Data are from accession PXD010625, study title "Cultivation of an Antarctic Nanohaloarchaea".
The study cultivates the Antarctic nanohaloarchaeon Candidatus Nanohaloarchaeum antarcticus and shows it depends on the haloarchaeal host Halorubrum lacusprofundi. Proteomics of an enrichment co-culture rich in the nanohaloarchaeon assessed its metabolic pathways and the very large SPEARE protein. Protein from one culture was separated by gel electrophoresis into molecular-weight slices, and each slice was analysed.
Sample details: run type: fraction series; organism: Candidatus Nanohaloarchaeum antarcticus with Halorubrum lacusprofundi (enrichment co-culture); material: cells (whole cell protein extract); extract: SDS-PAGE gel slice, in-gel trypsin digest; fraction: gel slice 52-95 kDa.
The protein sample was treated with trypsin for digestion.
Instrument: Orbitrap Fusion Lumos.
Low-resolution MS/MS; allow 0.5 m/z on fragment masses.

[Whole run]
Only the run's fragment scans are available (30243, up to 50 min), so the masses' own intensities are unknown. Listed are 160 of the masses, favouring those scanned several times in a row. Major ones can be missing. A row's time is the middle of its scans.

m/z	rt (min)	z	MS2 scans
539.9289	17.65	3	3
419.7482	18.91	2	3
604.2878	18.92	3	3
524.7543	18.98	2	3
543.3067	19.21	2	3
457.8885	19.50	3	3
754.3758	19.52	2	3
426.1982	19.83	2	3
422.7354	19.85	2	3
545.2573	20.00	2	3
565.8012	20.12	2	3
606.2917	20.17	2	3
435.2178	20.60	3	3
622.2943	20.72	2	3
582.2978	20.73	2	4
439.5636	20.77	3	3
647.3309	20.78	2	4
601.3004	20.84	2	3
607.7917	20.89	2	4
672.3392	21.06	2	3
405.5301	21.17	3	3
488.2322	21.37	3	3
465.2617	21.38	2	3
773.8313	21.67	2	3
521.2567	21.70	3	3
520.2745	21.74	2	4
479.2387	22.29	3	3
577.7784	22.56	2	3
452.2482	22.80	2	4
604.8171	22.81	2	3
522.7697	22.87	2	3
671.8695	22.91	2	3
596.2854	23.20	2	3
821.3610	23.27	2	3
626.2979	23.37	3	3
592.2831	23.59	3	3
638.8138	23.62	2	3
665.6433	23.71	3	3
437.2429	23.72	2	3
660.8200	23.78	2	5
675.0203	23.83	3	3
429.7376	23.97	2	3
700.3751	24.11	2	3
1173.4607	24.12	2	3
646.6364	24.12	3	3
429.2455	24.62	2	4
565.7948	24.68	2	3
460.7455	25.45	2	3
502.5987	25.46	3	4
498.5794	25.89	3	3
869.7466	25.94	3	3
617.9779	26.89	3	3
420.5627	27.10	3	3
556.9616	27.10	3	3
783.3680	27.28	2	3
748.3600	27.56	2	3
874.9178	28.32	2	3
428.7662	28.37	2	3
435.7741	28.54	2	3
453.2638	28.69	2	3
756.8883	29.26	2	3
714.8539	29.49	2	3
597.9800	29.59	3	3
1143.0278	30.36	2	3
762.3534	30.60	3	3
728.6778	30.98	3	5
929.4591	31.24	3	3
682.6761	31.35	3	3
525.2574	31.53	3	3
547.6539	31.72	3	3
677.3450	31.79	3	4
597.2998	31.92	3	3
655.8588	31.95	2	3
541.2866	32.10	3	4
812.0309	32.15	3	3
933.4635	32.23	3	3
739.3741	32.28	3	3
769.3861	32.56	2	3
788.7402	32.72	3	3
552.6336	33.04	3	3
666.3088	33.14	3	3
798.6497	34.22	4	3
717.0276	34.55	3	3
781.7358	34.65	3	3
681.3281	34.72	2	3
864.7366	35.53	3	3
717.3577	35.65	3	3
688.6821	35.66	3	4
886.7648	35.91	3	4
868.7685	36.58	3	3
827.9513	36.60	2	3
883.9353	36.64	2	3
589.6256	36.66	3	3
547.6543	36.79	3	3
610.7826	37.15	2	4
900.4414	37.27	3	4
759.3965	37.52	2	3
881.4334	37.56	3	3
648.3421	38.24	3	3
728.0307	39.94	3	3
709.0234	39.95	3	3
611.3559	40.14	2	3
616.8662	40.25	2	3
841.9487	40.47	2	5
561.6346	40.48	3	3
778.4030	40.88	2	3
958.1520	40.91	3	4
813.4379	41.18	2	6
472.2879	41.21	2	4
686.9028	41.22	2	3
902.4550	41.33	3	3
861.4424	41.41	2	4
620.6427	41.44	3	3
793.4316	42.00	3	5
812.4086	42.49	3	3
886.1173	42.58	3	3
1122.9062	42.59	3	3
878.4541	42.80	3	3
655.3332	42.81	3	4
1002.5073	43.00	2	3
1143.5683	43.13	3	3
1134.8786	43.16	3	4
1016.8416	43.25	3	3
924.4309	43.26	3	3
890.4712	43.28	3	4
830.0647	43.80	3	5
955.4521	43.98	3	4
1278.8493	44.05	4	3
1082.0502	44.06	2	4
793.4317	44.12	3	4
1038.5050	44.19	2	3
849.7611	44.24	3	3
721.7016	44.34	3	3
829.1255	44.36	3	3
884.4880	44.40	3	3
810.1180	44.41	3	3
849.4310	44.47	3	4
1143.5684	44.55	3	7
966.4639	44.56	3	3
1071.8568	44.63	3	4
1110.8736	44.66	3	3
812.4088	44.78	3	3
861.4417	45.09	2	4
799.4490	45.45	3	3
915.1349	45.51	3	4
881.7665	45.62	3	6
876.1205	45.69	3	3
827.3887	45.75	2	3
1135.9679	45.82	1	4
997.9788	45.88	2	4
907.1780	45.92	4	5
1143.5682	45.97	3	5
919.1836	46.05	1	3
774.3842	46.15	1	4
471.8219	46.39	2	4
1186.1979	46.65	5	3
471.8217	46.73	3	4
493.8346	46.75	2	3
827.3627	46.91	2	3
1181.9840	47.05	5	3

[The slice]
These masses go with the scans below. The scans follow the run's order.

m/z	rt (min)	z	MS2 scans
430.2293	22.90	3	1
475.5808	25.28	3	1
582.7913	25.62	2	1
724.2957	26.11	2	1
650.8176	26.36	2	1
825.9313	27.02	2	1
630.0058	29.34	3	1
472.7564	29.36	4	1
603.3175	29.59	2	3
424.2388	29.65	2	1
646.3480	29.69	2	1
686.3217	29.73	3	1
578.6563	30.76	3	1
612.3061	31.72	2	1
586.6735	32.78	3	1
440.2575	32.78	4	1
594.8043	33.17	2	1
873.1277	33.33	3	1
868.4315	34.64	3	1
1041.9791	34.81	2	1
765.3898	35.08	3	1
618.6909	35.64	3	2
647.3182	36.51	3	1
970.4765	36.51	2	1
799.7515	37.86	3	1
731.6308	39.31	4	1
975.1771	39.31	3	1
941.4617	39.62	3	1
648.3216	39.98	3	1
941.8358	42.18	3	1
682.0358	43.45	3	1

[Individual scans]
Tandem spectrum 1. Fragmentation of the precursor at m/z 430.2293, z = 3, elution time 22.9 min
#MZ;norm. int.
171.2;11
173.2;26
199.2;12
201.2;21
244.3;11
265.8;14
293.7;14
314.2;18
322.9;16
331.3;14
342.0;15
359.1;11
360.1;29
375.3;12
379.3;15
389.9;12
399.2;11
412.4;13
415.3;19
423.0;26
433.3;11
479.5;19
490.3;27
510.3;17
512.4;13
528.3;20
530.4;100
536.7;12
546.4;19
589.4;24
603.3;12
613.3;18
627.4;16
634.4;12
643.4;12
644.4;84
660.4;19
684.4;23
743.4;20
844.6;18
ID: not identified

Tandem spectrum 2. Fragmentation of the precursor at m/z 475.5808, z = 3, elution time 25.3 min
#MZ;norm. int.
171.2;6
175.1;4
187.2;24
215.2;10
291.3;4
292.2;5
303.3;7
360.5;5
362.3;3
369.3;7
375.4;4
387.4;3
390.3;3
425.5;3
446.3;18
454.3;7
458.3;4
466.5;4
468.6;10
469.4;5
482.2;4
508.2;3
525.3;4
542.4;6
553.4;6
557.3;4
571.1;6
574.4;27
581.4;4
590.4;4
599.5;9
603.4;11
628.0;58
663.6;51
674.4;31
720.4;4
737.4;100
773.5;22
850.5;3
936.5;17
ID: VAGGGFYVAKGDGAR
Chance of being right: 0.99
Matched peaks: 628.0 y13++ | 663.6 y14++ | 674.4 y7 | 773.5 y8 | 936.5 y9 | 603.4 y6 | 468.6 y9++ | 599.5 y12++ | 303.3 y3 | 542.4 y10++ | 171.2 b2 | 458.3 y5-NH3 | 581.4 b13-H2O++ | 175.1 y1 | 387.4 y8++

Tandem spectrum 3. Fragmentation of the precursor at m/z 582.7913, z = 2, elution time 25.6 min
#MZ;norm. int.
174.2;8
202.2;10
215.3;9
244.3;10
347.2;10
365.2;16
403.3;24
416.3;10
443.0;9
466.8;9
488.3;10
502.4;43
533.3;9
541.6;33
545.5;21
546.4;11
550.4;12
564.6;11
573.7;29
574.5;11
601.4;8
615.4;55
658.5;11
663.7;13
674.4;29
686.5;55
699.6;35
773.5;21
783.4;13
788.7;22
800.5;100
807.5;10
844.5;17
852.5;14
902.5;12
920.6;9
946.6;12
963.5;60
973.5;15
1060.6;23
ID: NSYNALVNNR
Chance of being right: 0.99
Matched peaks: 800.5 y7 | 963.5 y8 | 686.5 y6 | 615.4 y5 | 502.4 y4 | 573.7 parent-H2O++ | 403.3 y3 | 365.2 b3 | 973.5 b9-NH3 | 783.4 y7-NH3 | 946.6 y8-NH3 | 550.4 b5 | 347.2 b3-H2O | 202.2 b2 | 533.3 b5-NH3 | 174.2 a2

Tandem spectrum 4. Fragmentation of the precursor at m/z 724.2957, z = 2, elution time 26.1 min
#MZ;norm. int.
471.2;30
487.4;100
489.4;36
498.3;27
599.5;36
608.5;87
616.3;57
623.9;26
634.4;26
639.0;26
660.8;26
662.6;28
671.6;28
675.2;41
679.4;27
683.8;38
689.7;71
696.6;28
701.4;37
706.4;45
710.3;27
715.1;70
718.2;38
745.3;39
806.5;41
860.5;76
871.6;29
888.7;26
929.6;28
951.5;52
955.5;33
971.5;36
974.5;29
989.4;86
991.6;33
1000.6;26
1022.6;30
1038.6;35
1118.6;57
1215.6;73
ID: unidentified

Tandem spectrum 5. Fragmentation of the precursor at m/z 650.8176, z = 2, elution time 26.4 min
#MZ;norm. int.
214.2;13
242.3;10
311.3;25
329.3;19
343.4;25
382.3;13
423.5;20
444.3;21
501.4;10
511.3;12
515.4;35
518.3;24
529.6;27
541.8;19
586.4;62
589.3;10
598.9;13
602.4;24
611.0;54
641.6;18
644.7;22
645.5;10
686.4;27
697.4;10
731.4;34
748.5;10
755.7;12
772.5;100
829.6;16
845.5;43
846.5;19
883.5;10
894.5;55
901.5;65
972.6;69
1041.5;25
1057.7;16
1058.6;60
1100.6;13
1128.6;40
ID: EAQAEWAATPAR
Chance of being right: 0.99
Matched peaks: 772.5 y7 | 972.6 y9 | 901.5 y8 | 586.4 y6 | 515.4 y5 | 343.4 y3 | 311.3 b3-H2O | 444.3 y4 | 329.3 b3 | 1100.6 y10 | 382.3 b4-H2O | 511.3 b5-H2O | 501.4 a5 | 883.5 y8-H2O | 697.4 b6-H2O

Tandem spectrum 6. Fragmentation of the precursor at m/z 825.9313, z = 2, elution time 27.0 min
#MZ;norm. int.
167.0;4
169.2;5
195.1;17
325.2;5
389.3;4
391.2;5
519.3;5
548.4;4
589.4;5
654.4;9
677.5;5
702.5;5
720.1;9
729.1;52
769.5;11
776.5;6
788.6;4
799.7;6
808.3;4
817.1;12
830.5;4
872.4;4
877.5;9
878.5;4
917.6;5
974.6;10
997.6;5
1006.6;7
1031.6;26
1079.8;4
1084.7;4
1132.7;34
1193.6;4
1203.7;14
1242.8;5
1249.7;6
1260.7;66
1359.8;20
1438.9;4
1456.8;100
ID: GHPVGATGGSQIAELTR
Chance of being right: 0.99
Matched peaks: 1456.8 y15 | 1260.7 y13 | 729.1 y15++ | 1132.7 y11 | 1031.6 y10 | 1359.8 y14 | 195.1 b2 | 1203.7 y12 | 817.1 parent-H2O++ | 974.6 y9 | 720.1 y15-H2O++ | 589.4 y5 | 391.2 b4 | 677.5 b8 | 702.5 y6 | 519.3 b6 | 917.6 y8 | 1242.8 y13-H2O | 1438.9 y15-H2O | 167.0 a2 | 389.3 y3 | 830.5 y7 | 788.6 y16-H2O++

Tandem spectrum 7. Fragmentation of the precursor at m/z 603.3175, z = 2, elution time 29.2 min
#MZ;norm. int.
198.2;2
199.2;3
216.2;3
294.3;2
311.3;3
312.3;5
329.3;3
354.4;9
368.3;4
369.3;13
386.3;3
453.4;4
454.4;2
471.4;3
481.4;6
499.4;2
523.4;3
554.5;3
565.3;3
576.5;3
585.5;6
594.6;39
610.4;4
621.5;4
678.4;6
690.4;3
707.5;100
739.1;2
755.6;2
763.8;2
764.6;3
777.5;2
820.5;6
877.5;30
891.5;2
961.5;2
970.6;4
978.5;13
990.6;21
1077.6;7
ID: QSLGLPSANYR
Chance of being right: 0.99
Matched peaks: 707.5 y6 | 594.6 parent-H2O++ | 877.5 y8 | 990.6 y9 | 369.3 b4-NH3 | 354.4 y6++ | 1077.6 y10 | 820.5 y7 | 481.4 b5-H2O | 312.3 b3-NH3 | 610.4 y5 | 368.3 b4-H2O | 690.4 y6-NH3 | 199.2 b2-NH3 | 386.3 b4 | 471.4 a5 | 311.3 b3-H2O | 523.4 y4 | 329.3 b3 | 216.2 b2 | 198.2 b2-H2O | 499.4 b5

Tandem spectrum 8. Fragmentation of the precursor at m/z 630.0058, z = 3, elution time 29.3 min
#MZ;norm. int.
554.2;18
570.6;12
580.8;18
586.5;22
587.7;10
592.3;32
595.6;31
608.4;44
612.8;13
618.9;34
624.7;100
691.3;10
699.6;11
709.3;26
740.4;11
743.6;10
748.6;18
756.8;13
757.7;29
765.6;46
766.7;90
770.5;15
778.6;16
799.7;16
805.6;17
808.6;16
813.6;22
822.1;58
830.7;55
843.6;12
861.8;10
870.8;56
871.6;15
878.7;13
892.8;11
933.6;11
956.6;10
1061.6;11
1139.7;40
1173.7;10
ID: NNKNNEAFLDRVNIVK
Chance of being right: 0.99
Matched peaks: 766.7 y13++ | 822.1 b14++ | 830.7 y14++ | 765.6 b13++ | 592.3 y15+++ | 709.3 y12++ | 554.2 y14+++ or y5-H2O | 580.8 b10++ | 843.6 y7 | 699.6 b12-H2O++ | 956.6 y8

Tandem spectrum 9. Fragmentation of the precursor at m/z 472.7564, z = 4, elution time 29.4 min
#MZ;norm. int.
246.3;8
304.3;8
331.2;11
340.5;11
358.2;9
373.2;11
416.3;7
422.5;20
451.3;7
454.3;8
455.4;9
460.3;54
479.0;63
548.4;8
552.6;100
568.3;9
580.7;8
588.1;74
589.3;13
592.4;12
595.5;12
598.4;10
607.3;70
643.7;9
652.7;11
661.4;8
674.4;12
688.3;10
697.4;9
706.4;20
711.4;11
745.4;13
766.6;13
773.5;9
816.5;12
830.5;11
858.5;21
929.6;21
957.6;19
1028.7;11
Same neutral mass as scan 8, at another charge and at about the same time. The peaks in common include scan 8's b10++, y13++, y14++ and y15+++.
ID: NNKNNEAFLDRVNIVK
Chance of being right: 0.99
Matched peaks: 552.6 y9++ | 588.1 y10++ | 479.0 y8++ | 422.5 y7++ | 766.6 y13++ | 592.4 y15+++ | 652.7 y11++ | 830.5 y14++ | 711.4 y6-NH3 | 568.3 b5-NH3 | 697.4 b6-NH3 | 580.7 b10++ | 246.3 y2 | 454.3 b4-NH3

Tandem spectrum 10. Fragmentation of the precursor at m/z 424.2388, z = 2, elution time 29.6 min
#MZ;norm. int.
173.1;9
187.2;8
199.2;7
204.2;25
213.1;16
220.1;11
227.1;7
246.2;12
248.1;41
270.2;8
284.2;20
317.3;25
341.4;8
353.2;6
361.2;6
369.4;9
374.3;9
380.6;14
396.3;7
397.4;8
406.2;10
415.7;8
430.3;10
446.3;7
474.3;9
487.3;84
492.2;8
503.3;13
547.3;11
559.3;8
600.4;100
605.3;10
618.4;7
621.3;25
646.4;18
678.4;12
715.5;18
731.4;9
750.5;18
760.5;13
ID: SC(+57.02)IGLLGK
Chance of being right: 0.95
Matched peaks: 600.4 y6 | 487.3 y5 | 248.1 b2 | 204.2 y2 | 317.3 y3 | 503.3 a5 | 760.5 y7 | 220.1 a2 | 430.3 y4 | 187.2 y2-NH3 | 361.2 b3

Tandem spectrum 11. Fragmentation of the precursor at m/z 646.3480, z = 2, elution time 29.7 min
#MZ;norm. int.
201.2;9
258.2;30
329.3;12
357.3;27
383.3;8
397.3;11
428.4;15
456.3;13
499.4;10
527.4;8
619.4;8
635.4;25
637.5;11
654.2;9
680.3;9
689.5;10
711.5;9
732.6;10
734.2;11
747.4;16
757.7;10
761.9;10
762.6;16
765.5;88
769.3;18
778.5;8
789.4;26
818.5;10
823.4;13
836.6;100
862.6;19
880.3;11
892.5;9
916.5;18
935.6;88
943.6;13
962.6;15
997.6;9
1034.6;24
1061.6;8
ID: GAEVVAPSALSYK
Chance of being right: 0.99
Matched peaks: 836.6 y8 | 935.6 y9 | 765.5 y7 | 258.2 b3 | 357.3 b4 | 1034.6 y10 | 428.4 a5 | 456.3 b5 | 329.3 a4 | 397.3 y3 | 637.5 parent-H2O++ | 499.4 a6 | 711.5 b8 | 383.3 y7++ | 527.4 b6

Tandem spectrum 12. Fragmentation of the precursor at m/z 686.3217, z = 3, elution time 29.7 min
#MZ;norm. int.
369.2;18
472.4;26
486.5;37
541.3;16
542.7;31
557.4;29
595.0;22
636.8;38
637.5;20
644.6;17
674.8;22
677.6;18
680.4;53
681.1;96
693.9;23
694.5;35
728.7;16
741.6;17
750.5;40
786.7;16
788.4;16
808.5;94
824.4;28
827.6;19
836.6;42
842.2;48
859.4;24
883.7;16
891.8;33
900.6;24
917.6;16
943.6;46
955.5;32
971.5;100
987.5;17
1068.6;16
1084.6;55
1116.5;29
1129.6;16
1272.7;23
ID: QEQGDLNGMLYGGHGEVPR
Chance of being right: 0.99
Matched peaks: 971.5 y9 | 808.5 y8 | 1084.6 y10 | 680.4 parent-H2O+++ | 836.6 y16++ | 750.5 y14++ | 636.8 y12++ | 486.5 y9++ | 694.5 y6 | 955.5 b9-H2O | 542.7 y10++ | 557.4 y5 | 824.4 b8-H2O | 900.6 y17++ | 1272.7 y12 | 693.9 y13++ | 827.6 y16-H2O++ | 369.2 b3-NH3 | 741.6 y14-H2O++ | 1068.6 b10-H2O | 541.3 b5-NH3

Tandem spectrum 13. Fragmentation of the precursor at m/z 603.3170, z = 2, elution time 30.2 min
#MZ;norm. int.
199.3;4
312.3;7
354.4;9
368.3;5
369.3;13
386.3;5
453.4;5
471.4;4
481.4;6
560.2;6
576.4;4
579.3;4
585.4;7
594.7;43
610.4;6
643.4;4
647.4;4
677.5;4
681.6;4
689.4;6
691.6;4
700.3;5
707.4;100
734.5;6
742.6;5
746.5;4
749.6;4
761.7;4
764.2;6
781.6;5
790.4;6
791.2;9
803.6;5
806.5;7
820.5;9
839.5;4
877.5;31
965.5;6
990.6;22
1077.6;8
Same precursor as scan 7. The peaks in common include that scan's b4, y5, y6, y6++, y7, y8, y9 and y10.
ID: QSLGLPSANYR
Chance of being right: 0.99
Matched peaks: 707.4 y6 | 594.7 parent-H2O++ | 877.5 y8 | 990.6 y9 | 369.3 b4-NH3 | 354.4 y6++ | 820.5 y7 | 1077.6 y10 | 312.3 b3-NH3 | 481.4 b5-H2O | 689.4 y6-H2O | 610.4 y5 | 386.3 b4 | 368.3 b4-H2O | 579.3 b6-NH3 | 471.4 a5

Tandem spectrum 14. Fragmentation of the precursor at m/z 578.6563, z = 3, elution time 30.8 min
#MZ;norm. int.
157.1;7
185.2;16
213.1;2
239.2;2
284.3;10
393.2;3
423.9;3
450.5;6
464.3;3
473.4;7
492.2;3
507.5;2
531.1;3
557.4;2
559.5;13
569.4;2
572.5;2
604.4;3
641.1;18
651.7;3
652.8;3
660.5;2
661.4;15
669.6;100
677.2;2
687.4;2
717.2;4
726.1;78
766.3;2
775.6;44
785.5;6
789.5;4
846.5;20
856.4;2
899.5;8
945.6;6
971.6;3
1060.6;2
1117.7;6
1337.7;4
ID: unassigned

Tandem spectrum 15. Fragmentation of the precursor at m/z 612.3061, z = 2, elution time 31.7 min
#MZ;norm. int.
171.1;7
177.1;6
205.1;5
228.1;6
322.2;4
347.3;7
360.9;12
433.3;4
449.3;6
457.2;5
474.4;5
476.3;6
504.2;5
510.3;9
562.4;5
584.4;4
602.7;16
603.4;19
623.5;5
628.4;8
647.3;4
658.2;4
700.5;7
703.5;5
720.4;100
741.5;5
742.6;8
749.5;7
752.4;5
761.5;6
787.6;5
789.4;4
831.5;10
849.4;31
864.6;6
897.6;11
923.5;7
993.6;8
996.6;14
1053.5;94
ID: AVGFEPATEFR
Chance of being right: 0.99
Matched peaks: 720.4 y6 | 1053.5 y9 | 849.4 y7 | 603.4 parent-H2O++ | 996.6 y8 | 360.9 y6++ | 831.5 y7-H2O | 171.1 b2 | 347.3 a4 | 476.3 a5 | 228.1 b3 | 623.5 y5 | 504.2 b5 | 433.3 y3-H2O | 322.2 y2

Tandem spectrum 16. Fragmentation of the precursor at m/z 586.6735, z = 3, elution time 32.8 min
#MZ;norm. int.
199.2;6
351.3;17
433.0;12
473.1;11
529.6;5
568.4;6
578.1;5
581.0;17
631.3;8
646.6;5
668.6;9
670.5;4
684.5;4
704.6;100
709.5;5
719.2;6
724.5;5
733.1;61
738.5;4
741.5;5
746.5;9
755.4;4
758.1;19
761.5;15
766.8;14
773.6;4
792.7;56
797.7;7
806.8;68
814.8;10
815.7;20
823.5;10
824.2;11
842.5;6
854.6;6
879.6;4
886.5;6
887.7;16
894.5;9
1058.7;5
ID: LIDRPIRPLFADGFK
Chance of being right: 0.99
Matched peaks: 704.6 b12++ | 806.8 b14++ | 733.1 b13++ | 351.3 y3 | 581.0 parent-H2O+++ | 766.8 y13++ | 433.0 b7++ | 473.1 y12+++ or b8-NH3++ | 823.5 y14++ | 894.5 y8 | 631.3 y11++ | 199.2 a2 | 684.5 y6

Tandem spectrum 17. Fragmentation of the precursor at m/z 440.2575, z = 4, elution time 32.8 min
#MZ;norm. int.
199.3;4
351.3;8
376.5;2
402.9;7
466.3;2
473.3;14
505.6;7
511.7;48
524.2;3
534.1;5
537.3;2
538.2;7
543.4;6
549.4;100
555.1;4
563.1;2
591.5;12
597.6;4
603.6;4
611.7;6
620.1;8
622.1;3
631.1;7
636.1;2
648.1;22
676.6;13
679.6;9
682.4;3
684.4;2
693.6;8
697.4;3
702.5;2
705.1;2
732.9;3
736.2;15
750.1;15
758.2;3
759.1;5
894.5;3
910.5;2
Same neutral mass as scan 16, in a different charge state and at about the same time. Recurring here: that scan's b13++, y3, y6, y8 and y11++.
ID: LIDRPIRPLFADGFK
Chance of being right: 0.99
Matched peaks: 549.4 y14+++ | 511.7 y13+++ | 473.3 y12+++ | 351.3 y3 | 631.1 y11++ | 611.7 b10++ | 199.3 a2 | 732.9 b13++ | 894.5 y8 | 684.4 y6 | 466.3 y4 | 537.3 y5

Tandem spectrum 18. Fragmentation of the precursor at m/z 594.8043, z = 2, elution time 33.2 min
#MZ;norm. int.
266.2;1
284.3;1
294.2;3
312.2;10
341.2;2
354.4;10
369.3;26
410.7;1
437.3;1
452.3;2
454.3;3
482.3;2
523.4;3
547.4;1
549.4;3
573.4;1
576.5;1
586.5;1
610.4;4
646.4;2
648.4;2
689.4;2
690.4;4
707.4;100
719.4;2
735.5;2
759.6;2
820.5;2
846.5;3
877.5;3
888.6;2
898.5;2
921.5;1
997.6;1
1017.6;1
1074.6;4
Relative to scan 13, this peptide measures about 17.03 Da lighter. Shared peaks include that scan's y5, y6, y6++, y7 and y8. Moved by the same mass: that scan's b4 to 369.3.
ID: (-17.03)-QSLGLPSANYR
Chance of being right: 0.99
Matched peaks: 707.4 y6 | 369.3 b4 | 312.2 b3 | 354.4 y6++ | 610.4 y5 | 690.4 y6-NH3 | 454.3 a5 | 877.5 y8 | 294.2 b3-H2O | 523.4 y4 | 820.5 y7 | 719.4 b8-H2O | 648.4 b7-H2O | 341.2 a4 | 482.3 b5 | 689.4 y6-H2O | 452.3 y3 | 284.3 a3

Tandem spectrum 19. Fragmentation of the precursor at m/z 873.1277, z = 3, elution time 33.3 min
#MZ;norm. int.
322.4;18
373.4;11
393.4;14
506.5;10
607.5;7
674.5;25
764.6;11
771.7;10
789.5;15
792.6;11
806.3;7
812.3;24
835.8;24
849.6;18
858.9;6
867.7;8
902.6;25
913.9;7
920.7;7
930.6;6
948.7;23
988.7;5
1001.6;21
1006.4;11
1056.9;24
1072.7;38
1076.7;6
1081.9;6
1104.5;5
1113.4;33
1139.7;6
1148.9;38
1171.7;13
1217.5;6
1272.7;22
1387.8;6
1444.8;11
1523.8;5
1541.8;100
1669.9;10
ID: LAHALTNAGVKPGDTVAVLDWDTPR
Chance of being right: 0.99
Matched peaks: 1541.8 y14 | 1148.9 y22++ | 1072.7 y9 | 1113.4 y21++ | 674.5 y5 | 902.6 y7 | 835.8 y15++ | 1056.9 y20++ or b21-H2O++ | 948.7 b10 | 1272.7 y11 | 1001.6 y8 | 849.6 b9 | 322.4 b3 | 789.5 y6 | 393.4 b4 | 1171.7 y10 | 764.6 a8 or b16-H2O++ | 373.4 y3 | 1006.4 y19++ | 1444.8 y13 | 792.6 b8 | 771.7 y14++ | 1669.9 y15 | 506.5 b5 | 913.9 y17++ | 920.7 a10 | 607.5 b6 | 858.9 b18++ | 1076.7 b11 | 1387.8 y12 | 1217.5 y23++ | 1139.7 y22-H2O++ | 930.6 b10-H2O | 1523.8 y14-H2O

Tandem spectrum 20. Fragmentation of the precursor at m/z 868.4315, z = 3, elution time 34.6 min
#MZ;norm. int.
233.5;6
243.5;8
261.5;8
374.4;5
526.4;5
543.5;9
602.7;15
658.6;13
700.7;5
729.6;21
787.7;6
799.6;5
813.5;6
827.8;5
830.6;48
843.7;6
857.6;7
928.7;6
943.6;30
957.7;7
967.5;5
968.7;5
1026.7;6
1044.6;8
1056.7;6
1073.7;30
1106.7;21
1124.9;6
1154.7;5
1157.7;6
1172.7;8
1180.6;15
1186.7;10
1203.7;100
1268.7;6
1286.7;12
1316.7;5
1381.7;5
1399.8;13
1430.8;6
ID: IELSSAQQTDVN(+0.98)LPYITADQNGPK
Chance of being right: 0.50
Could also be: IELSSAQQTDVNLPYITADQNGPK with an M+1 precursor 0.30
Either deamidation, or the instrument picked a heavier isotope.
Matched peaks (top candidate): 1203.7 y11 | 830.6 y8 | 943.6 y9 | 1073.7 b10 | 1106.7 y10 | 729.6 y7 or b7 | 602.7 y11++ | 1180.6 b22++ | 658.6 y6 | 1186.7 y11-NH3 | 543.5 y5 | 1172.7 b11 | 857.6 b8 | 1056.7 b10-NH3 | 1124.9 y21++ | 813.5 y8-NH3 | 1316.7 y12 | 1154.7 b11-H2O | 526.4 y5-NH3

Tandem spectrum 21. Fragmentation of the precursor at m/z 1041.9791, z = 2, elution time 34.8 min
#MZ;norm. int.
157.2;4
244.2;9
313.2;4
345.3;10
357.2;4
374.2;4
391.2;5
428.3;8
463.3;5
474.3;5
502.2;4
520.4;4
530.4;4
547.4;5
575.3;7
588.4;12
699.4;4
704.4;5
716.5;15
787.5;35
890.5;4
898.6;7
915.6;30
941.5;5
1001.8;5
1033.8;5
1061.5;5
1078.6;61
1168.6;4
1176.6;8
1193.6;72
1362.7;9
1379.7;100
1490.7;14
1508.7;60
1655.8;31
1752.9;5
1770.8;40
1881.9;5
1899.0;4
ID: ALQDFEWDYQAQNEGIR
Chance of being right: 0.99
Matched peaks: 1379.7 y11 | 1193.6 y10 | 1078.6 y9 | 1508.7 y12 | 1770.8 y14 | 787.5 y7 | 1655.8 y13 | 915.6 y8 | 716.5 y6 | 1490.7 y12-H2O | 588.4 y5 | 345.3 y3 | 1362.7 y11-NH3 | 1176.6 y10-NH3 | 428.3 b4 | 898.6 y8-NH3 | 575.3 b5 | 704.4 b6 | 474.3 y4 | 1752.9 y14-H2O | 1881.9 y15-NH3 | 1061.5 y9-NH3 | 547.4 a5 | 699.4 y6-NH3 | 890.5 b7 | 1168.6 b9 | 1899.0 y15 | 313.2 b3

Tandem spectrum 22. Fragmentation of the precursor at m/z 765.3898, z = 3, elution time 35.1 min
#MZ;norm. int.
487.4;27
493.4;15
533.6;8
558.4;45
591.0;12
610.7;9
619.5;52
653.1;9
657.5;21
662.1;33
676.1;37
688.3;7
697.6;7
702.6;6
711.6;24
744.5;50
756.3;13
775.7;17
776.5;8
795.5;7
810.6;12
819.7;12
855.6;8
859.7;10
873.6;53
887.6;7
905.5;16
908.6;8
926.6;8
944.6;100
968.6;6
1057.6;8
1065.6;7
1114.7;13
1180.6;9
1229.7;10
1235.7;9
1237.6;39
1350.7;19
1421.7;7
ID: KGIGHPDSIC(+57.02)DGIAESVAGALAR
Chance of being right: 0.99
Matched peaks: 944.6 y10 | 873.6 y9 | 619.5 b12++ | 744.5 y8 | 558.4 y6 | 1237.6 b12 | 676.1 b13++ | 487.4 y5 | 711.6 b14++ | 657.5 y7 | 1350.7 b13 | 905.5 b9 | 493.4 b5 | 1114.7 y12 | 819.7 b16++ | 810.6 b16-H2O++ | 591.0 b11++ | 1229.7 y13 | 1180.6 b11 | 1057.6 y11 | 855.6 y9-H2O | 533.6 b10++ | 926.6 y10-H2O | 795.5 y16++ | 887.6 b9-H2O | 1065.6 b10 | 1421.7 b14 | 968.6 b20++ | 702.6 b14-H2O++

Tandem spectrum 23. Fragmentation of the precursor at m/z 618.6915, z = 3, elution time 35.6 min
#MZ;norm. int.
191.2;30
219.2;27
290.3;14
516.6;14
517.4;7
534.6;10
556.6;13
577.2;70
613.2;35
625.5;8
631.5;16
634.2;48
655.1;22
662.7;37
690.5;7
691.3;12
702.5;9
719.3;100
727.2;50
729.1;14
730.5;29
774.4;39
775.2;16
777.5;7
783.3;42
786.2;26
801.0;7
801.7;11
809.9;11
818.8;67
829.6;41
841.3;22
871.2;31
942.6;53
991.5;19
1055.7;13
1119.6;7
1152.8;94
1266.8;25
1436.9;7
ID: unknown

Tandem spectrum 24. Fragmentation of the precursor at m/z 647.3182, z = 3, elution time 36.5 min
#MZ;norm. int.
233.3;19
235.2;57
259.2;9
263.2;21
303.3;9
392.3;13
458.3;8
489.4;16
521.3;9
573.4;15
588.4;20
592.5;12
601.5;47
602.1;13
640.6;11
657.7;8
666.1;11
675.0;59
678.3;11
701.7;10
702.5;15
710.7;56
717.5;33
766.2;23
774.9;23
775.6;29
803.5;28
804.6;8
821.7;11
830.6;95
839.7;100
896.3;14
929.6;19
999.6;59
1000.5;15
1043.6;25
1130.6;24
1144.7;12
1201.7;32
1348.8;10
ID: DFEEAFGTNVLEVADRK
Chance of being right: 0.99
Matched peaks: 839.7 y15++ | 830.6 y7 | 675.0 y12++ | 235.2 a2 | 710.7 y13++ | 601.5 y11++ | 717.5 y6 | 1201.7 y11 | 1043.6 y9 | 766.2 y14-H2O++ | 774.9 y14++ | 263.2 b2 | 588.4 y5 | 929.6 y8 | 489.4 y4 | 392.3 b3 | 1144.7 y10 | 592.5 y11-H2O++ | 666.1 y12-H2O++ | 1348.8 y12 | 701.7 y13-H2O++ | 303.3 y2 | 521.3 b4

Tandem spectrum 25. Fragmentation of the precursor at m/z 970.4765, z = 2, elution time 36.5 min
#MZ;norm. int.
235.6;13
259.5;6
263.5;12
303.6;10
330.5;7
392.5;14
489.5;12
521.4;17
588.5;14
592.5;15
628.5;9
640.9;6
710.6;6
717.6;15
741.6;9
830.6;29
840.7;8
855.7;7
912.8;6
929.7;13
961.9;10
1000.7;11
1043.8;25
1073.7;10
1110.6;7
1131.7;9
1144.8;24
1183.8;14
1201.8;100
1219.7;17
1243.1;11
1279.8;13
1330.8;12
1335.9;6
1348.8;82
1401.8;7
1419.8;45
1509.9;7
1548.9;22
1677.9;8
Same neutral mass as scan 24, in a different charge state and at about the same time. The peaks in common include that scan's y6, y7, y8, y9, y10, y11, y12 and y13++.
ID: DFEEAFGTNVLEVADRK
Chance of being right: 0.99
Matched peaks: 1201.8 y11 | 1348.8 y12 | 1419.8 y13 | 830.6 y7 | 1043.8 y9 | 1144.8 y10 | 1548.9 y14 | 521.4 b4 | 592.5 b5 | 717.6 y6 | 1183.8 y11-H2O | 392.5 b3 | 588.5 y5 | 929.7 y8 | 1330.8 y12-H2O | 489.5 y4 | 961.9 parent-H2O++ | 303.6 y2 | 1677.9 y15 | 1110.6 b10 | 1401.8 y13-H2O | 710.6 y13++ | 912.8 y8-NH3 | 1335.9 b12-NH3

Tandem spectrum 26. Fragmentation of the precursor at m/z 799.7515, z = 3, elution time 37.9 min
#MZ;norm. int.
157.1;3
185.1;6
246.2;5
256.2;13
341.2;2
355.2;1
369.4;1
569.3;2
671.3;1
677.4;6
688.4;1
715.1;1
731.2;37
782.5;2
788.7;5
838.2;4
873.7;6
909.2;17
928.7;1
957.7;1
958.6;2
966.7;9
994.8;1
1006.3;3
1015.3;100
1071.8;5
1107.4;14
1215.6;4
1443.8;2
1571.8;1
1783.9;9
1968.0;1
ID: AIALPDAAVDPFRLC(+57.02)VANAADAR
Chance of being right: 0.99
Matched peaks: 1015.3 y19++ | 731.2 y13++ | 909.2 y17++ | 1107.4 y21++ | 256.2 b3 | 966.7 y18++ | 677.4 y19+++ | 873.7 y16++ | 185.1 b2 | 1071.8 y20++ | 246.2 y2 | 788.7 y14++ | 838.2 y15++ | 688.4 y7

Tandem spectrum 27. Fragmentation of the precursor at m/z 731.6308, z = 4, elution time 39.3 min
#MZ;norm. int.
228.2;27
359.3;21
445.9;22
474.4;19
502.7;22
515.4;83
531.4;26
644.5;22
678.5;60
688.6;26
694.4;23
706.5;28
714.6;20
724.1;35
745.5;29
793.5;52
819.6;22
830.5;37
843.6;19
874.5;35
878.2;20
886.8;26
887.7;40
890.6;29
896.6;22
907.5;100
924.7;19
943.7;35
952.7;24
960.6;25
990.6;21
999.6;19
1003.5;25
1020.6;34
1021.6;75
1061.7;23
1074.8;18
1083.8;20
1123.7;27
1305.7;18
ID: GGLVAFNVEGVHAHDLSSILNDYGVAIR
Chance of being right: 0.90
Matched peaks: 907.5 y8 | 515.4 y5 | 678.5 y6 | 793.5 y7 | 943.7 b19-H2O++ | 1020.6 y9 | 890.6 y8-NH3 | 1123.7 b22++ | 228.2 b3 | 1003.5 y9-NH3 | 952.7 b19++ | 990.6 y18++ | 359.3 y3 | 1083.8 y20++ | 843.6 b17-H2O++ | 1074.8 y20-H2O++

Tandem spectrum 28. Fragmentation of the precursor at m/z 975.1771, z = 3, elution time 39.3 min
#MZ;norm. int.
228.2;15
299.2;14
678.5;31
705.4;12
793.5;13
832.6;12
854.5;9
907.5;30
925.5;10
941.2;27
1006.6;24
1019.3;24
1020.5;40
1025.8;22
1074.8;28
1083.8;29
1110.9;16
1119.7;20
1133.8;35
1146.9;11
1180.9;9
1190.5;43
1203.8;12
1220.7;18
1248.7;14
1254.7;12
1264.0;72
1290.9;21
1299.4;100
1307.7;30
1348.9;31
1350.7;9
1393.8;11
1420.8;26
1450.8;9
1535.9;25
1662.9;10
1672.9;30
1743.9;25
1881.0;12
Same neutral mass as scan 27, at another charge and at about the same time. The peaks in common include scan 27's b3, y6, y7, y8, y9 and y20++.
ID: GGLVAFNVEGVHAHDLSSILNDYGVAIR
Chance of being right: 0.99
Matched peaks: 1299.4 y24++ | 1264.0 y23++ | 1190.5 y22++ | 1020.5 y9 | 1133.8 y10 | 678.5 y6 | 1348.9 y25++ | 1307.7 y12 | 1672.9 y15 | 907.5 y8 | 1083.8 y20++ | 1074.8 y20-H2O++ | 941.2 y17++ | 1420.8 y13 | 1743.9 y16 | 1535.9 y14 | 1019.3 y19++ | 1220.7 y11 | 228.2 b3 | 299.2 a4 | 793.5 y7 | 1254.7 y23-H2O++ | 1881.0 y17 | 1203.8 y11-NH3

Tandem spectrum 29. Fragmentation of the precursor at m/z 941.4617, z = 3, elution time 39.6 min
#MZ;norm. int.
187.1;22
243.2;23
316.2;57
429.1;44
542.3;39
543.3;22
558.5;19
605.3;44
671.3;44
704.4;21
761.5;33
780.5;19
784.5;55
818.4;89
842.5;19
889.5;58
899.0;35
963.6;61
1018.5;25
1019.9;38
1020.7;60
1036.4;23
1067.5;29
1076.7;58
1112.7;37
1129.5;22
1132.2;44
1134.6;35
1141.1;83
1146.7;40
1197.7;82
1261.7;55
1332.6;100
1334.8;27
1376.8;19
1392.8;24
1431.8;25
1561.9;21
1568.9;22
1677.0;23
ID: ADELLELLEIDHVADQEAGGVSGGQEK
Chance of being right: 0.99
Matched peaks: 1332.6 y14 | 818.4 y9 | 1141.1 y22++ | 1197.7 y23++ | 963.6 y19++ | 1076.7 y21++ | 889.5 y10 | 316.2 b3 | 1261.7 y13 | 784.5 b7 | 605.3 y6 | 429.1 b4 | 671.3 b6 | 1146.7 y12 | 542.3 b5 | 1019.9 y20++ | 899.0 y18++ | 761.5 y8 | 1067.5 y21-H2O++ | 1018.5 y11 | 1431.8 y15 | 1677.0 b15 | 1568.9 y16 | 1129.5 y12-NH3 | 187.1 b2 | 704.4 y7 | 1561.9 b14 | 842.5 y17++

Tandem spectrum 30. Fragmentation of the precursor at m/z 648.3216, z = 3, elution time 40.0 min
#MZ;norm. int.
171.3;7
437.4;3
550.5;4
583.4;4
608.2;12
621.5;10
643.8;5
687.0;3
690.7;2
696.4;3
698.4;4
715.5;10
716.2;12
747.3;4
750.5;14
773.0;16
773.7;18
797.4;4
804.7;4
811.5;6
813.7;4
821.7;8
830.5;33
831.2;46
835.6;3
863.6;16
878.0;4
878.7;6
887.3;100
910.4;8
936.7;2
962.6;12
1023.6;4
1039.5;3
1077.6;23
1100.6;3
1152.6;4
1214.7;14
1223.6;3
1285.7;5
ID: AVIDDGSAHDVLEALRDF
Chance of being right: 0.99
Matched peaks: 887.3 y16++ | 830.5 y15++ | 1077.6 y9 | 863.6 y7 | 773.0 y14++ | 1214.7 y10 | 750.5 y6 | 608.2 y10++ | 962.6 y8 | 621.5 y5 | 715.5 y13++ | 821.7 y15-H2O++ | 171.3 b2 | 1285.7 y11 | 878.0 y16-H2O++ | 550.5 y4 | 437.4 y3 | 687.0 y12++ | 936.7 y17++

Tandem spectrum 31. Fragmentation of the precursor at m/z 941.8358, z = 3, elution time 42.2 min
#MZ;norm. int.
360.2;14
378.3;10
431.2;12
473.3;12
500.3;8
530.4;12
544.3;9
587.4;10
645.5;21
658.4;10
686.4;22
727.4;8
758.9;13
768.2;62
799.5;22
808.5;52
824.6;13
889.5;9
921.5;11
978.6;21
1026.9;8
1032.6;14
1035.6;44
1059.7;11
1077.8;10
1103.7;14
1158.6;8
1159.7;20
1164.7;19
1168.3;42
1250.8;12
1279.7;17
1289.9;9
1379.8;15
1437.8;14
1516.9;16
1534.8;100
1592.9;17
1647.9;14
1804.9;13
ID: IYTIPVYGLGVLPGTDEGGIYTLNAAR
Chance of being right: 0.99
Matched peaks: 1534.8 y15 | 768.2 y15++ | 808.5 y7 | 1035.6 y10 | 645.5 y6 | 978.6 y9 | 1159.7 b11-NH3 | 1164.7 y11 | 1279.7 y12 | 360.2 b3-H2O | 1647.9 y16 | 1437.8 y14 | 758.9 y15-H2O++ | 824.6 y16++ | 431.2 y4 | 473.3 b4-H2O | 921.5 y8 | 1059.7 b10-H2O | 1077.8 b10 | 378.3 b3 | 544.3 y5 | 889.5 b8-H2O | 1289.9 b12 or b25++

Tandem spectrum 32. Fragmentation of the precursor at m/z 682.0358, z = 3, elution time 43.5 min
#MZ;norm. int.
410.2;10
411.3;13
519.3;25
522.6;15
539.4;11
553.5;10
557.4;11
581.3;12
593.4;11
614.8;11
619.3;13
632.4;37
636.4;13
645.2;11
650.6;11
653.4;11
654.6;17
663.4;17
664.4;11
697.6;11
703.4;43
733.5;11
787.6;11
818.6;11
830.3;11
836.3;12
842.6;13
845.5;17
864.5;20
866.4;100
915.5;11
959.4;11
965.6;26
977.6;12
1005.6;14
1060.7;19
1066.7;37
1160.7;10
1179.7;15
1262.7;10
ID: FATAFVGGILTVYALNETR with an M+1 precursor
Chance of being right: 0.90
Matched peaks: 866.4 y7 | 703.4 y6 | 632.4 y5 | 1066.7 y9 | 965.6 y8 | 519.3 y4 | 864.5 b9 | 1060.7 b11-H2O | 1179.7 y10 | 619.3 b6-H2O | 977.6 b10 | 733.5 b8-H2O | 697.6 b14-H2O++

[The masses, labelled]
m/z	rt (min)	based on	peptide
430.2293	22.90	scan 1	unassigned
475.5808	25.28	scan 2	VAGGGFYVAKGDGAR
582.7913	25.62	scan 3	NSYNALVNNR
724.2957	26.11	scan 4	unassigned
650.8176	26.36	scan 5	EAQAEWAATPAR
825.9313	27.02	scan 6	GHPVGATGGSQIAELTR
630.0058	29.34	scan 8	NNKNNEAFLDRVNIVK
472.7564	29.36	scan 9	NNKNNEAFLDRVNIVK
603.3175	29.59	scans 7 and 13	QSLGLPSANYR
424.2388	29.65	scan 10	SC(+57.02)IGLLGK
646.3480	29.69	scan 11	GAEVVAPSALSYK
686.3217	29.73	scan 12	QEQGDLNGMLYGGHGEVPR
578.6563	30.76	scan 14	unassigned
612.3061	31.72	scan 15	AVGFEPATEFR
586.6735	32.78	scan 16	LIDRPIRPLFADGFK
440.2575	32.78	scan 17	LIDRPIRPLFADGFK
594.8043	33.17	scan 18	(-17.03)-QSLGLPSANYR
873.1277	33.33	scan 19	LAHALTNAGVKPGDTVAVLDWDTPR
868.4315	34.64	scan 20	IELSSAQQTDVN(+0.98)LPYITADQNGPK (uncertain)
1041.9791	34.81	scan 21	ALQDFEWDYQAQNEGIR
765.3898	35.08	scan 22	KGIGHPDSIC(+57.02)DGIAESVAGALAR
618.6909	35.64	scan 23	unassigned
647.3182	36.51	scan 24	DFEEAFGTNVLEVADRK
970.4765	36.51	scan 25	DFEEAFGTNVLEVADRK
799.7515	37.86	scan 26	AIALPDAAVDPFRLC(+57.02)VANAADAR
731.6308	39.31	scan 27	GGLVAFNVEGVHAHDLSSILNDYGVAIR
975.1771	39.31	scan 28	GGLVAFNVEGVHAHDLSSILNDYGVAIR
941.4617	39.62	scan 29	ADELLELLEIDHVADQEAGGVSGGQEK
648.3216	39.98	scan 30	AVIDDGSAHDVLEALRDF
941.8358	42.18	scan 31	IYTIPVYGLGVLPGTDEGGIYTLNAAR
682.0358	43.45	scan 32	FATAFVGGILTVYALNETR with an M+1 precursor